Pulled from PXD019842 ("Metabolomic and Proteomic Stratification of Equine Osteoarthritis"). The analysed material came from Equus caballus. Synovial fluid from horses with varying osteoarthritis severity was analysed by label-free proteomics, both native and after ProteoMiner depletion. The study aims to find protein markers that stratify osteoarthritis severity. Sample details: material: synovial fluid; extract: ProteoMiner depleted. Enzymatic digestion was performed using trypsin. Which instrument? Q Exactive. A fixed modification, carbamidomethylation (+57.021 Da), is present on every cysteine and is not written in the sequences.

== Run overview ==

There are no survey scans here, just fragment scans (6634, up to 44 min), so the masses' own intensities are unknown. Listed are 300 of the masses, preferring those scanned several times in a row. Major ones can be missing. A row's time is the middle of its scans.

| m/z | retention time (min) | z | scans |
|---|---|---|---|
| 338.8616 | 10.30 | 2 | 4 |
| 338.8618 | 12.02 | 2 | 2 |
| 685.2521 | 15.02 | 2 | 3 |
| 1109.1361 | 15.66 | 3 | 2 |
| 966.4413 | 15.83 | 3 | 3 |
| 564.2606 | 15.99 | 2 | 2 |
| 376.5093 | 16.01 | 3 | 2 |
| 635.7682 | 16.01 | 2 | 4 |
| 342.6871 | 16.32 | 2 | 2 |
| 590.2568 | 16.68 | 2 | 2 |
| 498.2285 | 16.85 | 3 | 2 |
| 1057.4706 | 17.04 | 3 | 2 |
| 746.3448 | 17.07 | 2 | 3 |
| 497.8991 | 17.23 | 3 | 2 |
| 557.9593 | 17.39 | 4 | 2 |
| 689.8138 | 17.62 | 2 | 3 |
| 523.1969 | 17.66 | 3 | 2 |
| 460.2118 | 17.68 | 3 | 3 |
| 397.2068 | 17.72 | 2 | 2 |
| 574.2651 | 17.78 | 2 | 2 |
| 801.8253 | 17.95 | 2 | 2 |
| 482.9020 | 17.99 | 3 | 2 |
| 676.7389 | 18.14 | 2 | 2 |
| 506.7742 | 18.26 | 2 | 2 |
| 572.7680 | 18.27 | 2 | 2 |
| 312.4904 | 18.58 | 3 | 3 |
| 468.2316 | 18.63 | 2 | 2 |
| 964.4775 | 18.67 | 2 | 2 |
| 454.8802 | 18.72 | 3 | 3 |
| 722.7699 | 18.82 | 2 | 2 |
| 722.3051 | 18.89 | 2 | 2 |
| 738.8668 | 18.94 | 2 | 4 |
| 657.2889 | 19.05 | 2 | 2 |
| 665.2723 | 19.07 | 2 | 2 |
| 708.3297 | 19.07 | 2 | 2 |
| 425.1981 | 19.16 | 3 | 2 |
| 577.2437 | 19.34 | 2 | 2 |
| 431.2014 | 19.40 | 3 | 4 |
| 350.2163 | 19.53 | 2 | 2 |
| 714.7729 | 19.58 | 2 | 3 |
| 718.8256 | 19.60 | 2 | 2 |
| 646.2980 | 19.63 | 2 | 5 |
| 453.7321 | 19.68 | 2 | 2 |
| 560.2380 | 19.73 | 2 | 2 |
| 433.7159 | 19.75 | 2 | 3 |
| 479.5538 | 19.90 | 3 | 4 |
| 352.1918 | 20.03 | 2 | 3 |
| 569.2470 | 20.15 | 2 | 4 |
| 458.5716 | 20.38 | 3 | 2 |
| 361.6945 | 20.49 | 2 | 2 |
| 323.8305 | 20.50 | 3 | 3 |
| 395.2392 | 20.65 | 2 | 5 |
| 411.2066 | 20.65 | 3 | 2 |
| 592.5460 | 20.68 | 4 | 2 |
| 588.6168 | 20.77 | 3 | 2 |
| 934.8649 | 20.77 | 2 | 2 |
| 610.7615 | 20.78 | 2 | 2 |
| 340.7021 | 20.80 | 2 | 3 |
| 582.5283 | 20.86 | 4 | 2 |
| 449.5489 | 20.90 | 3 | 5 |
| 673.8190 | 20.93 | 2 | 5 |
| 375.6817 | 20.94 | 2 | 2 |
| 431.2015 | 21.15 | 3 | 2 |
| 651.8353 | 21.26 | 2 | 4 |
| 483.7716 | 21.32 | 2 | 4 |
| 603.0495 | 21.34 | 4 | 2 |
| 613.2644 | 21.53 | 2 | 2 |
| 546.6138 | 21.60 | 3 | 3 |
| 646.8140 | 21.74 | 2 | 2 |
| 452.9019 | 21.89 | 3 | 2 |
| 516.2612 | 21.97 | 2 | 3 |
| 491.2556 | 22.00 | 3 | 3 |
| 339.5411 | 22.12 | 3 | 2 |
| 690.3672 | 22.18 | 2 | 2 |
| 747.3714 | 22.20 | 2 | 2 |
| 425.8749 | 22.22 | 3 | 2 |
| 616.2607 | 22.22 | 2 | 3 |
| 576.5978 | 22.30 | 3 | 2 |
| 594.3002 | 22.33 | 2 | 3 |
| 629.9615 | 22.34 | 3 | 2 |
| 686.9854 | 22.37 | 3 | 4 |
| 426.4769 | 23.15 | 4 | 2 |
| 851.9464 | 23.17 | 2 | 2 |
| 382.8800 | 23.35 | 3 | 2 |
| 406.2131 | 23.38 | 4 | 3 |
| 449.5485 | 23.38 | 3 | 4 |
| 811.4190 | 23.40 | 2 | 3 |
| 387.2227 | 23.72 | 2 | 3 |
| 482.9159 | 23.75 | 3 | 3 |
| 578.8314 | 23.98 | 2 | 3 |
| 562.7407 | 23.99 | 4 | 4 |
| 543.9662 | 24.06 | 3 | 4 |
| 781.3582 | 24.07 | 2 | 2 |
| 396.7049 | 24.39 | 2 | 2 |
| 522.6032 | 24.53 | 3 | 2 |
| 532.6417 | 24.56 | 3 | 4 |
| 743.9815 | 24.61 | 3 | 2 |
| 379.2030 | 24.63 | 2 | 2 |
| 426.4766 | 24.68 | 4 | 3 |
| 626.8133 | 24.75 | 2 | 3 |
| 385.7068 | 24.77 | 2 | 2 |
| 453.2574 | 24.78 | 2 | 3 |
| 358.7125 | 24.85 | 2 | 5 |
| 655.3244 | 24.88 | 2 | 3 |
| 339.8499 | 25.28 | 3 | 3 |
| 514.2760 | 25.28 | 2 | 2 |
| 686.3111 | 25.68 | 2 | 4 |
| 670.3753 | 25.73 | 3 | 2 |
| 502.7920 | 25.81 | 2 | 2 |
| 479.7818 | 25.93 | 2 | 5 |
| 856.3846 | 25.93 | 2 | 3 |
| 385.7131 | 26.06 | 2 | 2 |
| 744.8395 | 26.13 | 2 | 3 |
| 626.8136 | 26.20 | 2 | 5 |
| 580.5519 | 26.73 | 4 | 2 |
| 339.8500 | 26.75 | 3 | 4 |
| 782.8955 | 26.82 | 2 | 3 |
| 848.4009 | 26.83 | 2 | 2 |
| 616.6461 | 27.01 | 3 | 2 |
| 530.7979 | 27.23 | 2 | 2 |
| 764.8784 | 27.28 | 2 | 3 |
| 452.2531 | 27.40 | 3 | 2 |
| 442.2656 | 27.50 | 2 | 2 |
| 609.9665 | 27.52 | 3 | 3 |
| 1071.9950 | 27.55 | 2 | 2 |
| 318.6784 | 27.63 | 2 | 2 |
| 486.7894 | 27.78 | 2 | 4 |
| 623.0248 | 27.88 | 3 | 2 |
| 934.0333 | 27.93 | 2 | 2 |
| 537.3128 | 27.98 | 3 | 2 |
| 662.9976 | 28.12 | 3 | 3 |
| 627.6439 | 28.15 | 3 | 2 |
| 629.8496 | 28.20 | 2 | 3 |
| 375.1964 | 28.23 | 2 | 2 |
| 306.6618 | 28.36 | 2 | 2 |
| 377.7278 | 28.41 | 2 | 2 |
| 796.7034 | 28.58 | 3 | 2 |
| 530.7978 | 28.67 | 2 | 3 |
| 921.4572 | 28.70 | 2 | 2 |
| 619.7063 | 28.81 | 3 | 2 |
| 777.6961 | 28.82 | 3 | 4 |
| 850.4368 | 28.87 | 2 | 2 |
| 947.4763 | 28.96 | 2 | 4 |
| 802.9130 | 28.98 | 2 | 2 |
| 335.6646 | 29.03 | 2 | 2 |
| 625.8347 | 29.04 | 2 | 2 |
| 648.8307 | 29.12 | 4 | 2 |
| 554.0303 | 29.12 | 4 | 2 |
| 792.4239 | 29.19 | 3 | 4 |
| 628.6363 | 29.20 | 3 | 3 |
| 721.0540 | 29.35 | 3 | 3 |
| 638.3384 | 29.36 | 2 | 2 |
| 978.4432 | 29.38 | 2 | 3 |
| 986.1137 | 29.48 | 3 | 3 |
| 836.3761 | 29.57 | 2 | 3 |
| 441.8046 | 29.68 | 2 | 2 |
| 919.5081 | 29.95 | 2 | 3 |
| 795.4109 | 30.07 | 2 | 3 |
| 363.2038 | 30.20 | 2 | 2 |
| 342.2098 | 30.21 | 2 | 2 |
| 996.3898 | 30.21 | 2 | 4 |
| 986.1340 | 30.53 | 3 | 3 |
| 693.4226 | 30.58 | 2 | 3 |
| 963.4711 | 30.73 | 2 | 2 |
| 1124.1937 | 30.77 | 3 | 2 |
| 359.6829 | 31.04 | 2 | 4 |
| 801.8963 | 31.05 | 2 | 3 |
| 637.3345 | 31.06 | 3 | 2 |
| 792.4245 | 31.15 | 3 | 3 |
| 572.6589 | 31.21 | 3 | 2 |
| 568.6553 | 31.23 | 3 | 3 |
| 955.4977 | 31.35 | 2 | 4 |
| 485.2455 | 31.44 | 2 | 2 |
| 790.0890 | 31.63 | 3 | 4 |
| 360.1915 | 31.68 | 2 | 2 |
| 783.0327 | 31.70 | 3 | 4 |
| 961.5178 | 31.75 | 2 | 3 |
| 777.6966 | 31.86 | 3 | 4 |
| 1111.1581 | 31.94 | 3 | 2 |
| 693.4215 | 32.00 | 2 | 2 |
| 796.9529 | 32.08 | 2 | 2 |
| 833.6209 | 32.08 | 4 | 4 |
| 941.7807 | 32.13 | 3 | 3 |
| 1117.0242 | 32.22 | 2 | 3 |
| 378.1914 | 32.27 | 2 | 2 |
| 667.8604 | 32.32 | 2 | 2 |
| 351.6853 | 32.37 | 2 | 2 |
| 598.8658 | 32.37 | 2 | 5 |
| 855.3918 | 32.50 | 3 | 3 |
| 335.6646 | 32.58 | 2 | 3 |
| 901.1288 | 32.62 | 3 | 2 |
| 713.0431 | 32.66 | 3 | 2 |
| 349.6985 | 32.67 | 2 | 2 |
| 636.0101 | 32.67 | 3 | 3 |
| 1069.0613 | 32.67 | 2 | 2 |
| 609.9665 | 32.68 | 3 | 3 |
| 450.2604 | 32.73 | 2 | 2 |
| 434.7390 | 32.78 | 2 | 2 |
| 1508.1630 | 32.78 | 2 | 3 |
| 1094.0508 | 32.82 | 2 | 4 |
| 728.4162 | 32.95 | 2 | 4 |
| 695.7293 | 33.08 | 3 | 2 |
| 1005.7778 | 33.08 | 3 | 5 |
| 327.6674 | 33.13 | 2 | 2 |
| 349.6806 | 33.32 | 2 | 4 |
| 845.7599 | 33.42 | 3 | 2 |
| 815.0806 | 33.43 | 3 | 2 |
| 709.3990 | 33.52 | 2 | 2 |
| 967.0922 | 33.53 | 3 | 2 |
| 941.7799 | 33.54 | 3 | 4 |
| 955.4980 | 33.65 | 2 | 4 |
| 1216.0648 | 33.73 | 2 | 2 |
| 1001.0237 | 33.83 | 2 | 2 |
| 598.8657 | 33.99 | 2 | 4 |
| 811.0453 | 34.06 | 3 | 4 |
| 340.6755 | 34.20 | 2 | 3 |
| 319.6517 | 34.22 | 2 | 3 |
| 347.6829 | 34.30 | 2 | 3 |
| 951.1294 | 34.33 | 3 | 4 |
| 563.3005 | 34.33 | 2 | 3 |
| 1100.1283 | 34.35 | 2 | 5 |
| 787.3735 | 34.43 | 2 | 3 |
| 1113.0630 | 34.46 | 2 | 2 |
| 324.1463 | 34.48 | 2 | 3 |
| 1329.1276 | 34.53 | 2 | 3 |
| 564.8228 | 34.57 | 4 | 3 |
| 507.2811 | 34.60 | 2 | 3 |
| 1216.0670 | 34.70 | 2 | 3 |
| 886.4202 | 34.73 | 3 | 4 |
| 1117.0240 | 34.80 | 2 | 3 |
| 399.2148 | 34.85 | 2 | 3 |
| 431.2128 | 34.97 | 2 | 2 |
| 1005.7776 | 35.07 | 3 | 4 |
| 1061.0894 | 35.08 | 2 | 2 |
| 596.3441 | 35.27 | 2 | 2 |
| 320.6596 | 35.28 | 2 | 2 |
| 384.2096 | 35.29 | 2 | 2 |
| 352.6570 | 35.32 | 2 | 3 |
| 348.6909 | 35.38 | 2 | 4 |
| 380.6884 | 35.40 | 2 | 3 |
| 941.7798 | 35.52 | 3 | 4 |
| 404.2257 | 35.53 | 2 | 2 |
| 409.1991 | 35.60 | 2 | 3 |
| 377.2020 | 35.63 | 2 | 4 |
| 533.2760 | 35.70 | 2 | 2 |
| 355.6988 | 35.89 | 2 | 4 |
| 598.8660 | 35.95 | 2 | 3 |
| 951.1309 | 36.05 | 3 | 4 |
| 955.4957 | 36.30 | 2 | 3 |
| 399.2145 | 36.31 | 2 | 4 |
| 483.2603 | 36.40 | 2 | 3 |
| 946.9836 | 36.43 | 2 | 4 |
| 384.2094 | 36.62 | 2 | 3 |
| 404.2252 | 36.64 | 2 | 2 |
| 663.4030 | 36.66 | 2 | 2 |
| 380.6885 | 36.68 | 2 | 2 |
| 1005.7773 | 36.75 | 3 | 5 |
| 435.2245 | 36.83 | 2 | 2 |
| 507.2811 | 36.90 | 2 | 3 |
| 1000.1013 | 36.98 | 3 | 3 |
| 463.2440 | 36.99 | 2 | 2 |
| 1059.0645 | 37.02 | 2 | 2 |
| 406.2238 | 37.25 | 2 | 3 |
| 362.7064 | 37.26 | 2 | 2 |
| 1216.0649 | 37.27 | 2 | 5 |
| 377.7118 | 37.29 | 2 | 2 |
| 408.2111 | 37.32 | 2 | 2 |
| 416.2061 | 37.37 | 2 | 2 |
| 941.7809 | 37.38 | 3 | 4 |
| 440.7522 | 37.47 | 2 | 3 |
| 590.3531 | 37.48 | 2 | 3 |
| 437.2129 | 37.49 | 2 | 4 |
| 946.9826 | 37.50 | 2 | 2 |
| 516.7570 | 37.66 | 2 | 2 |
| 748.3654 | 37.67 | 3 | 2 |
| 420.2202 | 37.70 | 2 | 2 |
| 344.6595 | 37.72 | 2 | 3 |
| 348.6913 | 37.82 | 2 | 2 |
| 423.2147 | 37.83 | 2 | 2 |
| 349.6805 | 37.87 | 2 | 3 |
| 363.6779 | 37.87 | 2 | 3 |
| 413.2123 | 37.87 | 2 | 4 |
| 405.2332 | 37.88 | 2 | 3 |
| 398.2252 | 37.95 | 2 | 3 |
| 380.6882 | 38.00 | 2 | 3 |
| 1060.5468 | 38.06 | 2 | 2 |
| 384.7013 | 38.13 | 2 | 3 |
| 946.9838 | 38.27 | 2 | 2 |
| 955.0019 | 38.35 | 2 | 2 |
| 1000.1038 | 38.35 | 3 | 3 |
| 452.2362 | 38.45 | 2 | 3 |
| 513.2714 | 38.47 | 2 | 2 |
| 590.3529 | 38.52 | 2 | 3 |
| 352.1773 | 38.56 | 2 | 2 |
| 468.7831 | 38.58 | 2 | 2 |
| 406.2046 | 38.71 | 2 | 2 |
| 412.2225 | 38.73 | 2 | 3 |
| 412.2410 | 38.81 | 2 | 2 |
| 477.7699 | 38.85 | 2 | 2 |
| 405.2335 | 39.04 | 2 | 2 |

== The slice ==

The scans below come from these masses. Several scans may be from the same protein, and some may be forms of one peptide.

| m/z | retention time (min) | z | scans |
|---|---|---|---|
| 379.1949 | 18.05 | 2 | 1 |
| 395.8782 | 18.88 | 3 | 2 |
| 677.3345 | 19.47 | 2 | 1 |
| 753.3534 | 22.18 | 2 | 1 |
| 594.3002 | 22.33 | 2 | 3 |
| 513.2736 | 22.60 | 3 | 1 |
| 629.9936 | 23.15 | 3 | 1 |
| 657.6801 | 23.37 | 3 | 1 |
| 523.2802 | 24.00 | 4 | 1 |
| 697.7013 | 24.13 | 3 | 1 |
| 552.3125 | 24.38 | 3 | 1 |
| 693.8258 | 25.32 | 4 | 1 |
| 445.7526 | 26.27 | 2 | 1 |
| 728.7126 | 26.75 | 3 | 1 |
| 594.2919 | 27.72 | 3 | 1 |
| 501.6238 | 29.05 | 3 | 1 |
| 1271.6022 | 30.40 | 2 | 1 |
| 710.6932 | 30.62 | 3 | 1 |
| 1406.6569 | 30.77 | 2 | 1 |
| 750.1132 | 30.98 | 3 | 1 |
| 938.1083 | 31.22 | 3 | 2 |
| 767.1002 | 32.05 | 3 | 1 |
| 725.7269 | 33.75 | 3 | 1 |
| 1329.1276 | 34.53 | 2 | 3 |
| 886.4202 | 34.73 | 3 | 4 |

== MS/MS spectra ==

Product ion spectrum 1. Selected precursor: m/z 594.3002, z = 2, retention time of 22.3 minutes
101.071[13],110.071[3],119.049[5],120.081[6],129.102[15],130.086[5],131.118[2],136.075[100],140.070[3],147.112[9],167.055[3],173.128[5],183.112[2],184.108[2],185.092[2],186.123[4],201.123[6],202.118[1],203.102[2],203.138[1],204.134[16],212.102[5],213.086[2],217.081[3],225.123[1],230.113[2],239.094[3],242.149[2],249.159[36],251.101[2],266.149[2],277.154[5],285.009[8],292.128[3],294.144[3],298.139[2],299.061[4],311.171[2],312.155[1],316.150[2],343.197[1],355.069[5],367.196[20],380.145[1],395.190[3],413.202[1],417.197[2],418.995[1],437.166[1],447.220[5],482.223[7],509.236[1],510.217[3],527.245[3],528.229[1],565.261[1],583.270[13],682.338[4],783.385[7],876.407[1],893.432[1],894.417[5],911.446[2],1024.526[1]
ID: YLQTVTDYGK
Assignment confidence: 0.99
Other possibilities: none
Annotation: 101.071 imm(Q), 129.102 y1-H2O, 130.086 y1-NH3, 136.075 imm(Y), 147.112 y1, 173.128 int. TV-CO, 183.112 int. TV-H2O, 186.123 y2-H2O, 201.123 int. TV, 202.118 int. QT-CO, 204.134 y2, 212.102 int. QT-H2O, 217.081 int. TD, 230.113 int. QT, 242.149 int. LQ, 249.159 a2, 277.154 b2, 298.139 int. VTD-H2O, 316.150 int. VTD, 343.197 int. LQT, 367.196 y3, 380.145 int. TDY, 417.197 int. TVTD, 437.166 int. TDYG, 447.220 y8-H2O²⁺, 482.223 y4, 565.261 y5-H2O, 583.270 y5, 682.338 y6, 783.385 y7, 893.432 y8-H2O, 894.417 y8-NH3, 911.446 y8, 1024.526 y9

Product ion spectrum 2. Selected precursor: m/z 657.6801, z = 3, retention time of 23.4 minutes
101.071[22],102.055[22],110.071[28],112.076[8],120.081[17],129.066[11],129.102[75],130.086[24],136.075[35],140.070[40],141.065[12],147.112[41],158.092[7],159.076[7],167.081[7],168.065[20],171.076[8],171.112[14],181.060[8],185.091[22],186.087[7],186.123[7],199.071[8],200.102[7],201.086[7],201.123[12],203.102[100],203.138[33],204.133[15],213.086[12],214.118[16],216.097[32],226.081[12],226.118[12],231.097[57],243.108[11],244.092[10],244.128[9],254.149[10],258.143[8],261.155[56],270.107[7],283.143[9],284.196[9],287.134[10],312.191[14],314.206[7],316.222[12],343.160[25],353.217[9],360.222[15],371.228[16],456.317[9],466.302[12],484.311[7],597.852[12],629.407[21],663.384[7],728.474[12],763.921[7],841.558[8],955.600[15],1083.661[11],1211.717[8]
ID: TETNAENQQNLVRIVGGK
Assignment confidence: 0.99
Other possibilities: none
Annotation: 101.071 imm(Q), 102.055 imm(E), 129.102 y1-H2O, 130.086 y1-NH3, 147.112 y1, 186.123 y2-H2O, 203.102 a2, 204.133 y2, 213.086 b2-H2O, 214.118 int. VGG, 231.097 b2, 244.128 y3-NH3, 261.155 y3, 287.134 int. TNA, 360.222 y4, 597.852 y11-NH3²⁺, 629.407 y6, 663.384 y12²⁺, 728.474 y7, 841.558 y8, 955.600 y9, 1083.661 y10, 1211.717 y11

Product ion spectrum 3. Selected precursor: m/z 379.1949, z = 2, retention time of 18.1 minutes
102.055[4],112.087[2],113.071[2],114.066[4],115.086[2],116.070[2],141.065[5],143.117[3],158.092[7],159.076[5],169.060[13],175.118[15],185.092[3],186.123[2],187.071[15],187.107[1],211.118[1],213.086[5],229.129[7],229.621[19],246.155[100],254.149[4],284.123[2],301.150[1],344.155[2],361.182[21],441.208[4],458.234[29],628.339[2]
ID: EGIPDAR
Assignment confidence: 0.99
Other possibilities: none
Annotation: 102.055 a1, 112.087 imm(R-NH3), 158.092 y1-NH3, 159.076 a2, 169.060 b2-H2O, 175.118 y1, 185.092 int. PD-CO, 187.071 b2, 213.086 int. PD, 229.129 y2-NH3, 229.621 y4²⁺, 246.155 y2, 284.123 int. PDA, 344.155 y3-NH3, 361.182 y3, 441.208 y4-NH3, 458.234 y4, 628.339 y6

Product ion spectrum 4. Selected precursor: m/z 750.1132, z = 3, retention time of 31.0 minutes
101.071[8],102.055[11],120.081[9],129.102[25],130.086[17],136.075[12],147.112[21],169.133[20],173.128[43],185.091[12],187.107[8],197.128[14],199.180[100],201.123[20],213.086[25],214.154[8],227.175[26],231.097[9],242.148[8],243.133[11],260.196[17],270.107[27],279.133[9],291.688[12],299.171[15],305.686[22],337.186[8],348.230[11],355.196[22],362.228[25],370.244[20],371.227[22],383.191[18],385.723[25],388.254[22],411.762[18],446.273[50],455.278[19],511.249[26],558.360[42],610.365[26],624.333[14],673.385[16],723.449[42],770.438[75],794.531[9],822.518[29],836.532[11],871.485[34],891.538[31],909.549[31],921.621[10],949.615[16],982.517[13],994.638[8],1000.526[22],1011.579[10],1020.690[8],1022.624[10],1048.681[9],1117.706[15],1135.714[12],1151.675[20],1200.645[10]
ID: LLPVGRTVIVSIETPDGIQIK
Assignment confidence: 0.99
Other possibilities: none
Annotation: 101.071 imm(Q), 102.055 imm(E), 129.102 y1-H2O, 130.086 y1-NH3, 147.112 y1, 169.133 int. PV-CO, 173.128 int. TV-CO, 185.091 int. PD-CO, 187.107 int. VS, 197.128 int. PV, 199.180 a2, 201.123 int. TV, 213.086 int. PD, 214.154 int. IQ-CO, 227.175 b2, 231.097 int. ET, 242.148 int. IQ, 243.133 int. IE, 260.196 y2, 270.107 int. PDG, 299.171 int. GIQ, 370.244 y3-H2O, 371.227 y3-NH3, 383.191 int. PDGI, 385.723 y7²⁺, 388.254 y3, 511.249 int. PDGIQ, 558.360 y5, 610.365 int. PVGRTV, 624.333 int. PDGIQI, 673.385 y6, 770.438 y7, 836.532 b8, 871.485 y8, 921.621 a9, 949.615 b9, 982.517 y9-H2O, 1000.526 y9, 1011.579 y19²⁺, 1020.690 a10, 1048.681 b10, 1117.706 b11-H2O, 1135.714 b11, 1200.645 y11

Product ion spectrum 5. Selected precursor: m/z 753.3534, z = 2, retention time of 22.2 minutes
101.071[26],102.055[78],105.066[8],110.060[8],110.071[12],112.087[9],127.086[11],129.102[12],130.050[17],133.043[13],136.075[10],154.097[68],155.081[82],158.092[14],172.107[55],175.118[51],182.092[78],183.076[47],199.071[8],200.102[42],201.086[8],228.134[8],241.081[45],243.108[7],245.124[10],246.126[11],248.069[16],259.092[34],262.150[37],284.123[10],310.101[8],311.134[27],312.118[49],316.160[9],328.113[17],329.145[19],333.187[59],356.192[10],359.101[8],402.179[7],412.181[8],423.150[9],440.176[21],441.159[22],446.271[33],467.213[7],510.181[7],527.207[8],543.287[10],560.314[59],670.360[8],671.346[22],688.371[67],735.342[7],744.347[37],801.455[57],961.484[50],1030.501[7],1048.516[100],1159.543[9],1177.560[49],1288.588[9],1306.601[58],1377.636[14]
ID: QAEESCLQNLASR
Assignment confidence: 0.99
Other possibilities: none
Annotation: 101.071 a1, 102.055 imm(E), 112.087 imm(R-NH3), 133.043 imm(C(cam)), 158.092 y1-NH3, 172.107 a2, 175.118 y1, 182.092 b2-H2O, 183.076 b2-NH3, 200.102 b2, 201.086 int. AE, 228.134 int. NL, 241.081 int. EE-H2O, 243.108 int. QN, 245.124 y2-NH3, 248.069 int. SC, 259.092 int. EE, 262.150 y2, 311.134 b3-H2O, 312.118 b3-NH3, 316.160 y3-NH3, 329.145 b3, 333.187 y3, 356.192 int. LQN, 402.179 int. CLQ, 440.176 b4-H2O, 441.159 b4-NH3, 446.271 y4, 527.207 b5-H2O, 543.287 y5-NH3, 560.314 y5, 670.360 y6-H2O, 671.346 y6-NH3, 688.371 y6, 744.347 precursor-H2O²⁺, 801.455 y7, 961.484 y8, 1030.501 y9-H2O, 1048.516 y9, 1159.543 y10-H2O, 1177.560 y10, 1288.588 y11-H2O, 1306.601 y11, 1377.636 y12

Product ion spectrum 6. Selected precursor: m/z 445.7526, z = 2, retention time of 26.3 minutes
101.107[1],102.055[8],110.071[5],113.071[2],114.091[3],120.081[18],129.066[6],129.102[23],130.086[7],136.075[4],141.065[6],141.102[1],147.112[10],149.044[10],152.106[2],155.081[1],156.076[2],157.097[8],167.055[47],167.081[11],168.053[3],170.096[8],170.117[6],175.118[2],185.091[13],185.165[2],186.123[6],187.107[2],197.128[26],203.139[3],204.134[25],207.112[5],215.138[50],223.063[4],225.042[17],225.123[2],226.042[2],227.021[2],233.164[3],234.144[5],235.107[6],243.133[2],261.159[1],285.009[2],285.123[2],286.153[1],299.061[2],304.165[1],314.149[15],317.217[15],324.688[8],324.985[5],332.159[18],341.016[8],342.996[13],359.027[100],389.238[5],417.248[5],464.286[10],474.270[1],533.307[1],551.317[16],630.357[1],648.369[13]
ID: ELPSFLGK
Assignment confidence: 0.99
Other possibilities: none
Annotation: 101.107 imm(K), 102.055 a1, 120.081 imm(F), 129.102 y1-H2O, 130.086 y1-NH3, 147.112 y1, 186.123 y2-H2O, 187.107 y2-NH3, 204.134 y2, 215.138 a2, 225.123 b2-H2O, 243.133 b2, 314.149 int. PSF-H2O, 317.217 y3, 324.688 y6²⁺, 332.159 int. PSF, 464.286 y4, 533.307 y5-H2O, 551.317 y5, 630.357 y6-H2O, 648.369 y6

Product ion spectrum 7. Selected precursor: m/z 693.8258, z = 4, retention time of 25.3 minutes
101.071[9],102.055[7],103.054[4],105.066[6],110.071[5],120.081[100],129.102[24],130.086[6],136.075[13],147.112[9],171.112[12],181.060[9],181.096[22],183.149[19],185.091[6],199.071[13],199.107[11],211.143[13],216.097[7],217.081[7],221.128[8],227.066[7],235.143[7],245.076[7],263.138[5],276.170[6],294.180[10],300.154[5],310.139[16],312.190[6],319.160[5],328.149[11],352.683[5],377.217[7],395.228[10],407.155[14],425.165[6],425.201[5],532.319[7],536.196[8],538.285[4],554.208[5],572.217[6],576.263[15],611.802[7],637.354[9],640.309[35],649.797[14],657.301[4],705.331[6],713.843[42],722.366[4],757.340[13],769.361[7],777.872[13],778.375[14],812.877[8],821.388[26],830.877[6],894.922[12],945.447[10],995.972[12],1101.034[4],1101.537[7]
ID: EDPTEPLTTFSQFGSCGRTETAGRK
Assignment confidence: 0.99
Other possibilities: none
Annotation: 101.071 imm(Q), 102.055 a1, 120.081 imm(F), 129.102 y1-H2O, 130.086 y1-NH3, 147.112 y1, 171.112 int. PT-CO, 181.096 int. PT-H2O, 183.149 int. PL-CO, 199.107 int. PT, 211.143 int. PL, 216.097 int. SQ, 217.081 a2, 221.128 y6³⁺, 227.066 b2-H2O, 245.076 b2, 294.180 int. PLT-H2O, 310.139 int. PTE-H2O, 312.190 int. PLT, 328.149 int. PTE, 425.165 b4-H2O, 425.201 int. PTEP, 532.319 y5, 538.285 int. PTEPL, 554.208 b5-H2O, 572.217 b5, 611.802 y11²⁺, 640.309 y12²⁺, 705.331 y13-NH3²⁺, 713.843 y13²⁺, 769.361 y14-NH3²⁺, 777.872 y14²⁺, 778.375 y14²⁺ isotope, 812.877 y15-NH3²⁺, 821.388 y15²⁺, 894.922 y16²⁺, 945.447 y17²⁺, 995.972 y18²⁺, 1101.034 y20²⁺, 1101.537 y20²⁺ isotope

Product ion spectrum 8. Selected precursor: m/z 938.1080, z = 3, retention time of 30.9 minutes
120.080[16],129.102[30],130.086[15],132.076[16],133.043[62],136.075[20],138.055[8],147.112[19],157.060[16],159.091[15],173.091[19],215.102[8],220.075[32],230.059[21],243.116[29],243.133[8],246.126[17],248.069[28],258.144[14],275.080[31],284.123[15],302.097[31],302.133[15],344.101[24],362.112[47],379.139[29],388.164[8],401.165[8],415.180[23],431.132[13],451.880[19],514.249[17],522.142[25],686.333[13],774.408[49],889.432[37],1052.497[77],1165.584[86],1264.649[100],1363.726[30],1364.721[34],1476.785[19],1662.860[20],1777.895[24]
ID: CSNCLETAVDGELVVLYDVNREEK
Assignment confidence: 0.99
Other possibilities: none
Annotation: 129.102 y1-H2O, 130.086 y1-NH3, 133.043 a1, 136.075 imm(Y), 147.112 y1, 173.091 int. TA, 215.102 int. VD, 220.075 a2, 230.059 b2-H2O, 243.133 int. LE, 248.069 b2, 258.144 y2-H2O, 275.080 int. NC, 284.123 int. ETA-H2O, 302.097 int. DGE, 302.133 int. ETA, 344.101 b3-H2O, 362.112 b3, 388.164 int. NCL, 401.165 int. VDGE, 415.180 int. DGEL, 522.142 b4, 774.408 y6, 889.432 y7, 1052.497 y8, 1165.584 y9, 1264.649 y10, 1363.726 y11, 1364.721 y11 isotope, 1662.860 y14, 1777.895 y15

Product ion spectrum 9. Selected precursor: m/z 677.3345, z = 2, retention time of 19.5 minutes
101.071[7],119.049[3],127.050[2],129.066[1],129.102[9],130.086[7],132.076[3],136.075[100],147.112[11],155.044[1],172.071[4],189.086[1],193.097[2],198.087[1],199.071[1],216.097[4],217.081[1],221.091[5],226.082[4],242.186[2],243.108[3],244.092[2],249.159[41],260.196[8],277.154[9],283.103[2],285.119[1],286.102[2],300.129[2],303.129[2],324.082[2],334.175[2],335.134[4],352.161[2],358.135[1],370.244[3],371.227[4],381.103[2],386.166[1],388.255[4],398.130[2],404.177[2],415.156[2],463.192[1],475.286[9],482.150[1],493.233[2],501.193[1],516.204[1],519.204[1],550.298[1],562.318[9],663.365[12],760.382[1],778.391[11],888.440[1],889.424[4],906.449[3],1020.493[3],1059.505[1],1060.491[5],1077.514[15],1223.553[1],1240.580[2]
ID: IYGNQDTSSQLK
Assignment confidence: 0.99
Other possibilities: none
Annotation: 101.071 imm(Q), 129.102 y1-H2O, 130.086 y1-NH3, 136.075 imm(Y), 147.112 y1, 172.071 int. GN, 189.086 int. TS, 193.097 int. YG-CO, 198.087 int. SQ-H2O, 199.071 int. DT-H2O, 216.097 int. SQ, 217.081 int. DT, 221.091 int. YG, 242.186 y2-H2O, 243.108 int. NQ, 244.092 int. QD, 249.159 a2, 260.196 y2, 277.154 b2, 285.119 int. SSQ-H2O, 300.129 int. GNQ, 303.129 int. SSQ, 334.175 b3, 335.134 int. YGN, 358.135 int. NQD, 370.244 y3-H2O, 371.227 y3-NH3, 388.255 y3, 404.177 int. TSSQ, 415.156 int. GNQD, 463.192 int. YGNQ, 475.286 y4, 562.318 y5, 663.365 y6, 760.382 y7-H2O, 778.391 y7, 888.440 y8-H2O, 889.424 y8-NH3, 906.449 y8, 1020.493 y9, 1059.505 y10-H2O, 1060.491 y10-NH3, 1077.514 y10, 1223.553 y11-NH3, 1240.580 y11

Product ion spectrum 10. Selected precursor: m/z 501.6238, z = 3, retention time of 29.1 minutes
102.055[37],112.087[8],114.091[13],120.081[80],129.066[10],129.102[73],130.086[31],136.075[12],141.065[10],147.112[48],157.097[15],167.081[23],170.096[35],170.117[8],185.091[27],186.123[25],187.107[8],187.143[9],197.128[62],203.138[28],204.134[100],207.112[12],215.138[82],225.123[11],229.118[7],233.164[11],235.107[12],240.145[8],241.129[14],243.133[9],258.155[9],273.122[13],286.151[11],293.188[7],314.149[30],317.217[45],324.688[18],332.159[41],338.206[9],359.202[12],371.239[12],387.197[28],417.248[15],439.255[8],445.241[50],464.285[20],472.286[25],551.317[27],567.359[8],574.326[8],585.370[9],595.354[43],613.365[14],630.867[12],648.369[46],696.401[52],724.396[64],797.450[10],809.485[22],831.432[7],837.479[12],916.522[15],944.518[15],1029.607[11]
Against scan 6, this peptide measures about 612.36 Da heavier. Recurring here: that scan's b2, y1, y2, y3, y4, y5, y6 and y6²⁺.
ID: ELLTRELPSFLGK
Assignment confidence: 0.99
Other possibilities: none
Annotation: 102.055 a1, 112.087 imm(R-NH3), 120.081 imm(F), 129.102 y1-H2O, 130.086 y1-NH3, 147.112 y1, 157.097 int. PS-CO, 167.081 int. PS-H2O, 185.091 int. PS, 186.123 y2-H2O, 187.107 y2-NH3, 204.134 y2, 207.112 int. SF-CO, 215.138 a2, 225.123 b2-H2O, 235.107 int. SF, 240.145 int. TR-H2O, 243.133 b2, 258.155 int. TR, 286.151 int. RE, 314.149 int. PSF-H2O, 317.217 y3, 324.688 y6²⁺, 332.159 int. PSF, 338.206 b3-H2O, 371.239 int. LTR, 387.197 int. TRE, 439.255 b4-H2O, 445.241 int. LPSF, 464.285 y4, 551.317 y5, 574.326 y10²⁺, 585.370 a5, 595.354 b5-H2O, 613.365 b5, 630.867 y11²⁺, 648.369 y6, 724.396 b6-H2O, 837.479 b7-H2O

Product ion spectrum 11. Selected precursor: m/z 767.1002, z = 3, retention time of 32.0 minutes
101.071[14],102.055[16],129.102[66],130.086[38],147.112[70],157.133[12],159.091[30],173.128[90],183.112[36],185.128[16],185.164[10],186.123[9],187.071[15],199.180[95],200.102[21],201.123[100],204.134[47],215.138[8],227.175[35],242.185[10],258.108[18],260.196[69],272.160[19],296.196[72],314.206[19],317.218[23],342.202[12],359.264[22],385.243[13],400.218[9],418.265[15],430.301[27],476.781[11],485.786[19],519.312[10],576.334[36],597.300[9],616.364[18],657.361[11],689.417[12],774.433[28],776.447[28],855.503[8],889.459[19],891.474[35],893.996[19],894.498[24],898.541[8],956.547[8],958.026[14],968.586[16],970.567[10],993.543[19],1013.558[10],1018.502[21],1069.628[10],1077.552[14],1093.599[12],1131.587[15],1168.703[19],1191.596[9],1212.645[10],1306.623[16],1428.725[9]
ID: ISLAQSLTRVVIEDGTGEAVLK
Assignment confidence: 0.99
Other possibilities: none
Annotation: 101.071 imm(Q), 102.055 imm(E), 129.102 y1-H2O, 130.086 y1-NH3, 147.112 y1, 157.133 int. LA-CO, 173.128 a2, 183.112 b2-H2O, 185.128 int. LA, 187.071 int. GE, 200.102 int. AQ, 201.123 b2, 215.138 int. LT, 242.185 y2-H2O, 258.108 int. GEA, 260.196 y2, 272.160 int. SLA, 296.196 b3-H2O, 314.206 b3, 359.264 y3, 385.243 b4, 400.218 int. SLAQ, 430.301 y4, 476.781 b9-H2O²⁺, 485.786 b9²⁺, 616.364 y6, 774.433 y8, 889.459 y9, 893.996 y17²⁺, 894.498 y17²⁺ isotope, 958.026 y18²⁺, 970.567 b9, 993.543 y19²⁺, 1018.502 y10, 1069.628 b10, 1093.599 y21²⁺, 1131.587 y11, 1168.703 b11, 1212.645 y12-H2O
Likely also present: LLDNWDSLGTTLGK (2+, m/z 766.90): 204.134 y2, 227.175 b2, 317.218 y3, 342.202 b3, 418.265 y4, 519.312 y5, 576.334 y6, 689.417 y7, 776.447 y8, 891.474 y9, 1077.552 y10, 1191.596 y11, 1306.623 y12

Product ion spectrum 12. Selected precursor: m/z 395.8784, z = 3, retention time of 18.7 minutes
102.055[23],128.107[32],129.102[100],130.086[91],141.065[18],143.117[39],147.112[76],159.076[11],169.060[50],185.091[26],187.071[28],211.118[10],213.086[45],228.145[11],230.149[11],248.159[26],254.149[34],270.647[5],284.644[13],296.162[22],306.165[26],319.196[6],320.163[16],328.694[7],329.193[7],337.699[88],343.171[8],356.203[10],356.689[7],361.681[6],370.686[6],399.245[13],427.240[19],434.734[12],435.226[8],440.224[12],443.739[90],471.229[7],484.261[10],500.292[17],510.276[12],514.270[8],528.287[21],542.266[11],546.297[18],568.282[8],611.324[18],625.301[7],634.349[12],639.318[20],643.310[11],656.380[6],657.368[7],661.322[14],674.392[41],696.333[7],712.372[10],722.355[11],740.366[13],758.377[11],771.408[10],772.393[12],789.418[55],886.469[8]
Relative to scan 3, the neutral mass is about 428.24 Da heavier. Shared peaks include scan 3's b2. Shifted by that mass, divided by the ion's charge: that scan's y2 to 674.392 (y6 here), y3 to 789.418 (y7 here), y4 to 886.469 (y8 here), y4²⁺ to 443.739 (y8²⁺ here).
ID: EGIPDARQATK
Assignment confidence: 0.99
Other possibilities: none
Annotation: 102.055 a1, 129.102 y1-H2O, 130.086 y1-NH3, 147.112 y1, 159.076 a2, 169.060 b2-H2O, 185.091 int. PD-CO, 187.071 b2, 213.086 int. PD, 228.145 int. AR, 230.149 y2-H2O, 248.159 y2, 296.162 y8³⁺, 319.196 y3, 328.694 y6-H2O²⁺, 337.699 y6²⁺, 343.171 int. DAR, 356.203 int. ARQ, 427.240 int. ARQA, 434.734 y8-H2O²⁺, 435.226 y8-NH3²⁺, 440.224 int. PDAR, 443.739 y8²⁺, 471.229 int. DARQ, 568.282 int. PDARQ, 639.318 int. PDARQA, 656.380 y6-H2O, 657.368 y6-NH3, 674.392 y6, 771.408 y7-H2O, 772.393 y7-NH3, 789.418 y7, 886.469 y8

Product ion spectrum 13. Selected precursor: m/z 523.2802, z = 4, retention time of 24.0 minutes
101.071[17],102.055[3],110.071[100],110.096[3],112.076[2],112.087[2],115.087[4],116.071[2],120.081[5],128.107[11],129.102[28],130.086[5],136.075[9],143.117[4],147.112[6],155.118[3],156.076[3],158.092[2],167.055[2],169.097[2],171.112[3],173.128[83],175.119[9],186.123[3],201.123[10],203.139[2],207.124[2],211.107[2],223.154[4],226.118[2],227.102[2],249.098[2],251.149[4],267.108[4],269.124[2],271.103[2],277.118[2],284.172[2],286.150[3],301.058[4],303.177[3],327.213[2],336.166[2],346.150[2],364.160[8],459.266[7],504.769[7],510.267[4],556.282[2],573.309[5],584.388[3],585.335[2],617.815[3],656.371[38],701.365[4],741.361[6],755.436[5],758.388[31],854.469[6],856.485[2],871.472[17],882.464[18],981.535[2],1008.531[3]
ID: TVAVRTLDPEHLGQNGVQR
Assignment confidence: 0.99
Other possibilities: none
Annotation: 101.071 imm(Q), 102.055 imm(E), 110.071 imm(H), 112.087 imm(R-NH3), 143.117 int. VA-CO, 158.092 y1-NH3, 171.112 int. VA, 173.128 a2, 175.119 y1, 201.123 b2, 223.154 int. HL-CO, 227.102 int. PE, 249.098 int. EH-H2O, 251.149 int. HL, 267.108 int. EH, 286.150 y2-NH3, 303.177 y2, 327.213 int. AVR, 346.150 int. PEH-H2O, 364.160 int. PEH, 459.266 y4, 504.769 y9²⁺, 556.282 y5-NH3, 573.309 y5, 617.815 y11²⁺, 701.365 y6, 741.361 y7-NH3, 758.388 y7, 856.485 b8, 871.472 y8, 1008.531 y9

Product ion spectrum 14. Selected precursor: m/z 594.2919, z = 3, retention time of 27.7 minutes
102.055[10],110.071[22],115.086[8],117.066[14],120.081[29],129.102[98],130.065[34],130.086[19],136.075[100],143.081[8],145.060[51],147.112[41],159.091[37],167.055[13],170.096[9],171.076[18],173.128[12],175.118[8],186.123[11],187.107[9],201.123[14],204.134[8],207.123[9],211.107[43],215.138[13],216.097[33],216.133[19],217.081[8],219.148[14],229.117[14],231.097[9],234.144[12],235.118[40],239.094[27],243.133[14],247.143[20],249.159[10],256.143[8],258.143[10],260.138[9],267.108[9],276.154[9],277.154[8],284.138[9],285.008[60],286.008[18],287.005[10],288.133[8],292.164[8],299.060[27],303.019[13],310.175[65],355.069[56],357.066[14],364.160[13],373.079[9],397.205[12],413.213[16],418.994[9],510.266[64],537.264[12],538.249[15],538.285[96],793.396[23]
ID: SGAAATWTELPWPHEK
Assignment confidence: 0.90
Other possibilities: none
Annotation: 102.055 imm(E), 110.071 imm(H), 117.066 a2, 129.102 y1-H2O, 130.086 y1-NH3, 145.060 b2, 147.112 y1, 159.091 imm(W), 216.097 b3, 258.143 y2-H2O, 276.154 y2, 364.160 int. PHE, 397.205 y6²⁺, 413.213 y3, 510.266 y4, 793.396 y6

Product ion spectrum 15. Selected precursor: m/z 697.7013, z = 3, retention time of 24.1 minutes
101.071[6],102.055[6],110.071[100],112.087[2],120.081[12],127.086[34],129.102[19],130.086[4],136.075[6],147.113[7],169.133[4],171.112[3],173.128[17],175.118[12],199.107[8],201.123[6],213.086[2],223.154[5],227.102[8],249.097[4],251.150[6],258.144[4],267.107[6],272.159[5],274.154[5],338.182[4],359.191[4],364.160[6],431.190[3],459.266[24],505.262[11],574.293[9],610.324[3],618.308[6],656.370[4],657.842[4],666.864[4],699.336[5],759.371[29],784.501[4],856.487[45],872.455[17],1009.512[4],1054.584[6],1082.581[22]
Compared with scan 13, this peptide measures about 0.99 Da heavier. The peaks in common include that scan's b2, b8, y1 and y4. Shifted by that mass, divided by the ion's charge: scan 13's y5 to 574.293, y7 to 759.371, y8 to 872.455, y9 to 1009.512, y9²⁺ to 505.262.
ID: TVAVRTLDPEHLGQN[Deamidated]GVQR
Assignment confidence: 0.98
Other possibilities: none
Annotation: 101.071 imm(Q), 102.055 imm(E), 110.071 imm(H), 112.087 imm(R-NH3), 171.112 int. VA, 173.128 a2, 175.118 y1, 199.107 int. PE-CO, 201.123 b2, 213.086 int. DP, 223.154 int. HL-CO, 227.102 int. PE, 249.097 int. EH-H2O, 251.150 int. HL, 267.107 int. EH, 272.159 b3, 364.160 int. PEH, 459.266 y4, 505.262 y9²⁺, 574.293 y5, 610.324 b11²⁺, 618.308 y11²⁺, 666.864 b12²⁺, 759.371 y7, 856.487 b8, 872.455 y8, 1009.512 y9, 1054.584 a10, 1082.581 b10

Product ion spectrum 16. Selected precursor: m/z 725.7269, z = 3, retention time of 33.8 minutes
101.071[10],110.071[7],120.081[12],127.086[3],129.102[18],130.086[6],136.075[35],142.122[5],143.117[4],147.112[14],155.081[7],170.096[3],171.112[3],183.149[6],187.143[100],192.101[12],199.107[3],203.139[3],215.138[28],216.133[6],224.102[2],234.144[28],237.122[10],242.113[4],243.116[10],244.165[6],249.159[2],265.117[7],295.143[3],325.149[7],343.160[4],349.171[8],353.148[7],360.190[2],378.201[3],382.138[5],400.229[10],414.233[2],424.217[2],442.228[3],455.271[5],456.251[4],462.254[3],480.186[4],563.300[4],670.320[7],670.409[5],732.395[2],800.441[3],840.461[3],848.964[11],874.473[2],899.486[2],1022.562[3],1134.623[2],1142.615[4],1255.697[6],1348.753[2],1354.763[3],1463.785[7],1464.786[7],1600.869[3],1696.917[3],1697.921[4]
ID: TIYTPGSTVLYRIFTLDSK
Assignment confidence: 0.99
Other possibilities: none
Annotation: 120.081 imm(F), 127.086 int. PG-CO, 129.102 y1-H2O, 130.086 y1-NH3, 136.075 imm(Y), 147.112 y1, 155.081 int. PG, 171.112 int. TP-CO, 187.143 a2, 199.107 int. TP, 215.138 b2, 216.133 y2-H2O, 224.102 int. PGS-H2O, 234.144 y2, 237.122 int. YT-CO, 242.113 int. PGS, 265.117 int. YT, 343.160 int. TPGS, 349.171 y3, 360.190 b3-H2O, 378.201 b3, 442.228 int. PGSTV, 462.254 y4, 563.300 y5, 800.441 y14²⁺, 848.964 y15²⁺, 899.486 y16²⁺, 1142.615 y9, 1255.697 y10, 1354.763 y11, 1696.917 y15, 1697.921 y15 isotope

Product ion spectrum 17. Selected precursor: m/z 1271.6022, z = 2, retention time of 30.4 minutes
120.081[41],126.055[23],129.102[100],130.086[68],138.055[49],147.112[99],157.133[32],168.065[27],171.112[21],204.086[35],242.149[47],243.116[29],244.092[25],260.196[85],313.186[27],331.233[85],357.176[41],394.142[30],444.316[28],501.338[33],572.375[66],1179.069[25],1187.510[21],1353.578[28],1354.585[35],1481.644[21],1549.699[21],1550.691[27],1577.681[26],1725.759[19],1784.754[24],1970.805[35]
ID: ADIGCTPGSGRDYAGVFMDAGLALK
Assignment confidence: 0.90
Other possibilities: none
Annotation: 120.081 imm(F), 129.102 y1-H2O, 130.086 y1-NH3, 147.112 y1, 171.112 int. IG, 242.149 int. AGL, 244.092 int. DAG, 260.196 y2, 313.186 int. AGLA, 331.233 y3, 357.176 b4, 394.142 int. FMD, 444.316 y4, 501.338 y5, 572.375 y6, 1187.510 b12

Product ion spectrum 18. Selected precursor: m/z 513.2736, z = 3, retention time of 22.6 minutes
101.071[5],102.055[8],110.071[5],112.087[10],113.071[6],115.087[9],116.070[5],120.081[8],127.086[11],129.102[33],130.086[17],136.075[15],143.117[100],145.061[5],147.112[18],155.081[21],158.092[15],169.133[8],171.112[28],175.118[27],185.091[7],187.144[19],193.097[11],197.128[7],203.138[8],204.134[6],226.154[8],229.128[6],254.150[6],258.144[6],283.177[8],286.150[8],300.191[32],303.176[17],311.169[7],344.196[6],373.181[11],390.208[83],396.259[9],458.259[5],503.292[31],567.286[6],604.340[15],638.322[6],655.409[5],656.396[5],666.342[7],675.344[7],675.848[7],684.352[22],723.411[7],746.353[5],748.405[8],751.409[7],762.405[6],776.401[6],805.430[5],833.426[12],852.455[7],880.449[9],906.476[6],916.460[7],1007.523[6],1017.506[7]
ID: GLGYRGTAGTTISGAR
Assignment confidence: 0.99
Other possibilities: none
Annotation: 112.087 imm(R-NH3), 136.075 imm(Y), 143.117 a2, 145.061 int. SG, 158.092 y1-NH3, 171.112 b2, 175.118 y1, 229.128 y2-NH3, 258.144 int. ISG, 286.150 y3-NH3, 303.176 y3, 373.181 b4-H2O, 390.208 y4, 503.292 y5, 604.340 y6, 638.322 b14-NH3²⁺, 675.344 y14-H2O²⁺, 675.848 y14-H2O²⁺ isotope, 684.352 y14²⁺, 748.405 a8, 762.405 y8, 776.401 b8, 805.430 a9, 833.426 b9, 916.460 b10-H2O, 1017.506 b11-H2O

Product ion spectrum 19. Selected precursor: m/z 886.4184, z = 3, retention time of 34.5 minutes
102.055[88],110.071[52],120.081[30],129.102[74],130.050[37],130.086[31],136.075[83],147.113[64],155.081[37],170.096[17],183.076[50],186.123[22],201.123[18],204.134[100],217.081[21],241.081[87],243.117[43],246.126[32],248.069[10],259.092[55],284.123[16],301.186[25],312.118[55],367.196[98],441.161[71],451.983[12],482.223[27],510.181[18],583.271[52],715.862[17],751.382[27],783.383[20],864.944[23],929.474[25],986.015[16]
Against scan 1, the neutral mass is about 1469.65 Da heavier. Recurring here: that scan's y1, y2, y3, y4, y5 and y7.
ID: [Gln->pyro-Glu]-QAEESCLQNLASRYLQTVTDYGK
Assignment confidence: 0.99
Other possibilities: none
Annotation: 102.055 imm(E), 129.102 y1-H2O, 130.086 y1-NH3, 136.075 imm(Y), 147.113 y1, 155.081 a2, 183.076 b2, 186.123 y2-H2O, 201.123 int. TV, 204.134 y2, 217.081 int. ES, 241.081 int. EE-H2O, 248.069 int. SC, 259.092 int. EE, 284.123 a3, 312.118 b3, 367.196 y3, 441.161 b4, 482.223 y4, 510.181 b5-H2O, 583.271 y5, 715.862 y12²⁺, 751.382 y13²⁺, 783.383 y7, 864.944 y15²⁺

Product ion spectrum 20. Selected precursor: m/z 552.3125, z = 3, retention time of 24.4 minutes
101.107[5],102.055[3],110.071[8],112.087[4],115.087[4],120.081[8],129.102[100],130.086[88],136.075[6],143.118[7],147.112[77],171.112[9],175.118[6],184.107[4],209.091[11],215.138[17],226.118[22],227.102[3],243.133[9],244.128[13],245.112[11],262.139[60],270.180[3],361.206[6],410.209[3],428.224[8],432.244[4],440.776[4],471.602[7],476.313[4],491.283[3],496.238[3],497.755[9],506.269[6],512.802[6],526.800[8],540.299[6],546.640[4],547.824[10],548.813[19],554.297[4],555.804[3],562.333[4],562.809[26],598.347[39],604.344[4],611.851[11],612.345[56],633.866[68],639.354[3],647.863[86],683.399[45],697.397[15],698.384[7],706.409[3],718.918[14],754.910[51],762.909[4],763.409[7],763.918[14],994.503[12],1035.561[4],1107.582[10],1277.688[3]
ID: IEGDRGARVGLVAVDK
Assignment confidence: 0.99
Other possibilities: none
Annotation: 101.107 imm(K), 102.055 imm(E), 112.087 imm(R-NH3), 129.102 y1-H2O, 130.086 y1-NH3, 143.118 int. GL-CO, 147.112 y1, 171.112 int. GL, 215.138 a2, 243.133 b2, 244.128 y2-H2O, 245.112 y2-NH3, 262.139 y2, 270.180 int. VGL, 361.206 y3, 428.224 b8²⁺, 432.244 y4, 471.602 y14³⁺, 497.755 b10-NH3²⁺, 506.269 b10²⁺, 546.640 precursor-NH3³⁺, 554.297 b11-NH3²⁺, 562.809 b11²⁺, 612.345 b12²⁺, 639.354 b13-NH3²⁺, 647.863 b13²⁺, 697.397 b14²⁺, 698.384 y14-NH3²⁺, 754.910 b15²⁺, 762.909 y15-NH3²⁺, 763.409 y15-NH3²⁺ isotope, 994.503 b10-NH3, 1107.582 b11-NH3, 1277.688 b13-NH3

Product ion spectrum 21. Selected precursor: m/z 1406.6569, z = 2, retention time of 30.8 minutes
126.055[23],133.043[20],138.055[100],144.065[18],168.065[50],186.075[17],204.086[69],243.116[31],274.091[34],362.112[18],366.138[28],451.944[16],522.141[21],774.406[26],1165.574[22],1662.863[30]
The same neutral mass as scan 8, at another charge and at about the same time. Recurring here: scan 8's b3, b4, y6, y9 and y14.
ID: CSNCLETAVDGELVVLYDVNREEK
Assignment confidence: 0.60
Other possibilities: none
Annotation: 133.043 a1, 362.112 b3, 522.141 b4, 774.406 y6, 1165.574 y9, 1662.863 y14

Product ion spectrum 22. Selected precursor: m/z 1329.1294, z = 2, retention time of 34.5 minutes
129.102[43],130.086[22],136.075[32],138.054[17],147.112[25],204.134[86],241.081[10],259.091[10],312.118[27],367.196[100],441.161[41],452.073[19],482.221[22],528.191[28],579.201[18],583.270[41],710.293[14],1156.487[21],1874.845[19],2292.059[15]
Same neutral mass as scan 19, in a different charge state and at about the same time. Recurring here: that scan's b3, b4, y1, y2, y3, y4 and y5.
ID: [Gln->pyro-Glu]-QAEESCLQNLASRYLQTVTDYGK
Assignment confidence: 0.90
Other possibilities: none
Annotation: 129.102 y1-H2O, 130.086 y1-NH3, 136.075 imm(Y), 147.112 y1, 204.134 y2, 241.081 int. EE-H2O, 259.091 int. EE, 312.118 b3, 367.196 y3, 441.161 b4, 482.221 y4, 528.191 b5, 583.270 y5, 1156.487 b10

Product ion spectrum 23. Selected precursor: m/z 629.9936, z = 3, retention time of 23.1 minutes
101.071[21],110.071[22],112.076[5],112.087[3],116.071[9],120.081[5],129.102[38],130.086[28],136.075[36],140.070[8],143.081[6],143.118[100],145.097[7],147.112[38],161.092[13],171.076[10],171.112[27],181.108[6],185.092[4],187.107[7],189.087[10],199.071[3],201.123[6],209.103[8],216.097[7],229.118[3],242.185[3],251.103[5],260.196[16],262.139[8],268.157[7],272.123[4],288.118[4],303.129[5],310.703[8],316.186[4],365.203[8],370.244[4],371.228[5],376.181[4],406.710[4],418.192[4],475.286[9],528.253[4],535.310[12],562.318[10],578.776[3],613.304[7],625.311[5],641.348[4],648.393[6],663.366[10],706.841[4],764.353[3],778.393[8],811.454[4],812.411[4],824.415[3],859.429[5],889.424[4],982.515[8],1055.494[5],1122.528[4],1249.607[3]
Relative to scan 9, the neutral mass is about 534.30 Da heavier. Shared peaks include that scan's y1, y2, y4, y5, y6 and y7. Shifted by that mass: that scan's b2 to 811.454 (b7 here).
ID: GIAHRIYGNQDTSSQLK
Assignment confidence: 0.99
Other possibilities: none
Annotation: 101.071 imm(Q), 110.071 imm(H), 112.087 imm(R-NH3), 129.102 y1-H2O, 130.086 y1-NH3, 136.075 imm(Y), 143.118 a2, 147.112 y1, 161.092 int. TS-CO, 171.076 int. TS-H2O, 171.112 b2, 181.108 int. AH-CO, 189.087 int. TS, 209.103 int. AH, 216.097 int. SQ, 242.185 y2-H2O, 260.196 y2, 268.157 b5²⁺, 303.129 int. SSQ, 316.186 b6-NH3²⁺, 365.203 int. AHR, 370.244 y3-H2O, 371.228 y3-NH3, 475.286 y4, 535.310 b5, 562.318 y5, 613.304 b11²⁺, 648.393 b6, 663.366 y6, 778.393 y7, 811.454 b7, 859.429 y15²⁺, 889.424 y8-NH3, 982.515 b9

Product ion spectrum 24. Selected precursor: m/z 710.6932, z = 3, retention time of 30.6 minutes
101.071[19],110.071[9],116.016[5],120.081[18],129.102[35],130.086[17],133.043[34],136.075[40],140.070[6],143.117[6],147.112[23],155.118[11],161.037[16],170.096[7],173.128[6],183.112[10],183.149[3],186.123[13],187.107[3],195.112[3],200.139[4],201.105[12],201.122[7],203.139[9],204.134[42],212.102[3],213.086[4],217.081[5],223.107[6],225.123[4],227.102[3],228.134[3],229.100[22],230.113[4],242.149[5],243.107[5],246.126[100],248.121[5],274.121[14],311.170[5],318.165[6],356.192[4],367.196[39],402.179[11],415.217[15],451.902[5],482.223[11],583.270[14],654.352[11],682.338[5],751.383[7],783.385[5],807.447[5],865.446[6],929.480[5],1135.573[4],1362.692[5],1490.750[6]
Against scan 1, the neutral mass is about 942.47 Da heavier. Recurring here: that scan's y1, y2, y3, y4, y5, y6 and y7.
ID: CLQNLASRYLQTVTDYGK
Assignment confidence: 0.99
Other possibilities: none
Annotation: 101.071 imm(Q), 129.102 y1-H2O, 130.086 y1-NH3, 133.043 a1, 136.075 imm(Y), 147.112 y1, 173.128 int. TV-CO, 183.112 int. TV-H2O, 186.123 y2-H2O, 187.107 y2-NH3, 200.139 int. NL-CO, 201.122 int. TV, 204.134 y2, 212.102 int. QT-H2O, 217.081 int. TD, 228.134 int. NL, 230.113 int. QT, 242.149 int. LQ, 243.107 int. QN, 246.126 a2, 274.121 b2, 356.192 int. LQN, 367.196 y3, 402.179 b3, 482.223 y4, 583.270 y5, 682.338 y6, 751.383 y13²⁺, 783.385 y7

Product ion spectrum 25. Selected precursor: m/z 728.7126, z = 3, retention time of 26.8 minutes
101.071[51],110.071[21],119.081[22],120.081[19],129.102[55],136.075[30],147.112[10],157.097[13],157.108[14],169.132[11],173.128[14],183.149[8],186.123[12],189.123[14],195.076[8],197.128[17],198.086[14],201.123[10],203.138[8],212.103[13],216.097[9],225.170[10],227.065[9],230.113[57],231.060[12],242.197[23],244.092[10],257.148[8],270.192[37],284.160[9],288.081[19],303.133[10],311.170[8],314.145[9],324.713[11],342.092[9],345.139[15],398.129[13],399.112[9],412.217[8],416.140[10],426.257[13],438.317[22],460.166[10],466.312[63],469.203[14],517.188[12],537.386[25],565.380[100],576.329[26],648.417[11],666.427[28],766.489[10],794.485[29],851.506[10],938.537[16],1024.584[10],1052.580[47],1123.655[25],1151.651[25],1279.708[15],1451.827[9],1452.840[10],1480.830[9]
ID: RIPVVTQGSNVQSLTQDDGVA
Assignment confidence: 0.99
Other possibilities: none
Annotation: 101.071 imm(Q), 189.123 y2, 242.197 a2, 270.192 b2, 288.081 int. DDG, 324.713 b6-H2O²⁺, 345.139 int. TQD, 416.140 int. QDDG, 426.257 b8²⁺, 438.317 a4, 460.166 int. TQDD, 466.312 b4, 537.386 a5, 565.380 b5, 576.329 b11²⁺, 648.417 b6-H2O, 666.427 b6, 766.489 a7, 794.485 b7, 851.506 b8, 938.537 b9, 1024.584 a10, 1052.580 b10, 1123.655 a11, 1151.651 b11, 1279.708 b12

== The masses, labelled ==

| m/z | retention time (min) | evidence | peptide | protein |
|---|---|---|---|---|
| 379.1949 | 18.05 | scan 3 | EGIPDAR | Complement C3 (A0A9L0RG95) |
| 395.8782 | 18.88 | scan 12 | EGIPDARQATK | Complement C3 (A0A9L0RG95) |
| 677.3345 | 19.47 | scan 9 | IYGNQDTSSQLK | ITIH2 |
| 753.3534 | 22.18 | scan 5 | QAEESCLQNLASR | APOA2 |
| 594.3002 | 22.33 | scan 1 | YLQTVTDYGK | APOA2 |
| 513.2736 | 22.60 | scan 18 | GLGYRGTAGTTISGAR | F12 |
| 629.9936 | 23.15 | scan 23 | GIAHRIYGNQDTSSQLK | ITIH2 |
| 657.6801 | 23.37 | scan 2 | TETNAENQQNLVRIVGGK | F10 |
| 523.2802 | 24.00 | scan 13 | TVAVRTLDPEHLGQNGVQR | Complement C3 (A0A9L0RG95) |
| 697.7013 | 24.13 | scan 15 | TVAVRTLDPEHLGQN[Deamidated]GVQR | Complement C3 (A0A9L0RG95) |
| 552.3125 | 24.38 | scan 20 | IEGDRGARVGLVAVDK | Complement C3 (A0A9L0RG95) |
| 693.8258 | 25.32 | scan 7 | EDPTEPLTTFSQFGSCGRTETAGRK | HABP2 |
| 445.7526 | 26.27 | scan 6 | ELPSFLGK | S100A4 |
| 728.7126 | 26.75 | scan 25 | RIPVVTQGSNVQSLTQDDGVA | Complement C3 (A0A9L0RG95) |
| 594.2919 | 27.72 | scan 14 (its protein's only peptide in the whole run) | SGAAATWTELPWPHEK | HPX (rests on one peptide) |
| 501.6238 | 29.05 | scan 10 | ELLTRELPSFLGK | S100A4 |
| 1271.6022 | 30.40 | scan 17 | ADIGCTPGSGRDYAGVFMDAGLALK | Complement C3 (A0A9L0RG95) |
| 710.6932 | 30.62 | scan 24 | CLQNLASRYLQTVTDYGK | APOA2 |
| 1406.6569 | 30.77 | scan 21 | CSNCLETAVDGELVVLYDVNREEK (uncertain) | ITIH2, if the peptide is right |
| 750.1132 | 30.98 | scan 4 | LLPVGRTVIVSIETPDGIQIK | Complement C3 (A0A9L0RG95) |
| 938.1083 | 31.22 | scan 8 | CSNCLETAVDGELVVLYDVNREEK | ITIH2 |
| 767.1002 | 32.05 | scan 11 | ISLAQSLTRVVIEDGTGEAVLK | Complement C3 (A0A9L0RG95) |
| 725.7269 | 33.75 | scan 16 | TIYTPGSTVLYRIFTLDSK | Complement C3 (A0A9L0RG95) |
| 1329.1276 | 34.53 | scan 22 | [Gln->pyro-Glu]-QAEESCLQNLASRYLQTVTDYGK | APOA2 |
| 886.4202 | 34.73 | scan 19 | [Gln->pyro-Glu]-QAEESCLQNLASRYLQTVTDYGK | APOA2 |

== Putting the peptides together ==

- Scans 1, 5, 19, 22 and 24: 4 peptides of Apolipoprotein A-II (APOA2, P83704). These scans cover residues 1-23 of its 76 residues.
- Scans 3, 4, 11, 12, 13, 15, 16, 17, 20 and 25: 9 peptides of Complement C3 (C3, A0A9L0RG95). These scans cover residues 210-249, 355-376, 459-479, 501-511, 657-672, 695-719 and 1014-1032 of its 1736 residues.
- Scans 6 and 10: 2 peptides of Protein S100 (S100A4, F6UF75). These scans cover residues 36-48 of its 101 residues.
- Scans 8, 9 and 23: 3 peptides of Inter-alpha-trypsin inhibitor heavy chain 2 (ITIH2, F7DAF6). These scans cover residues 261-284 and 471-487 of its 946 residues. Scan 21 may belong here too.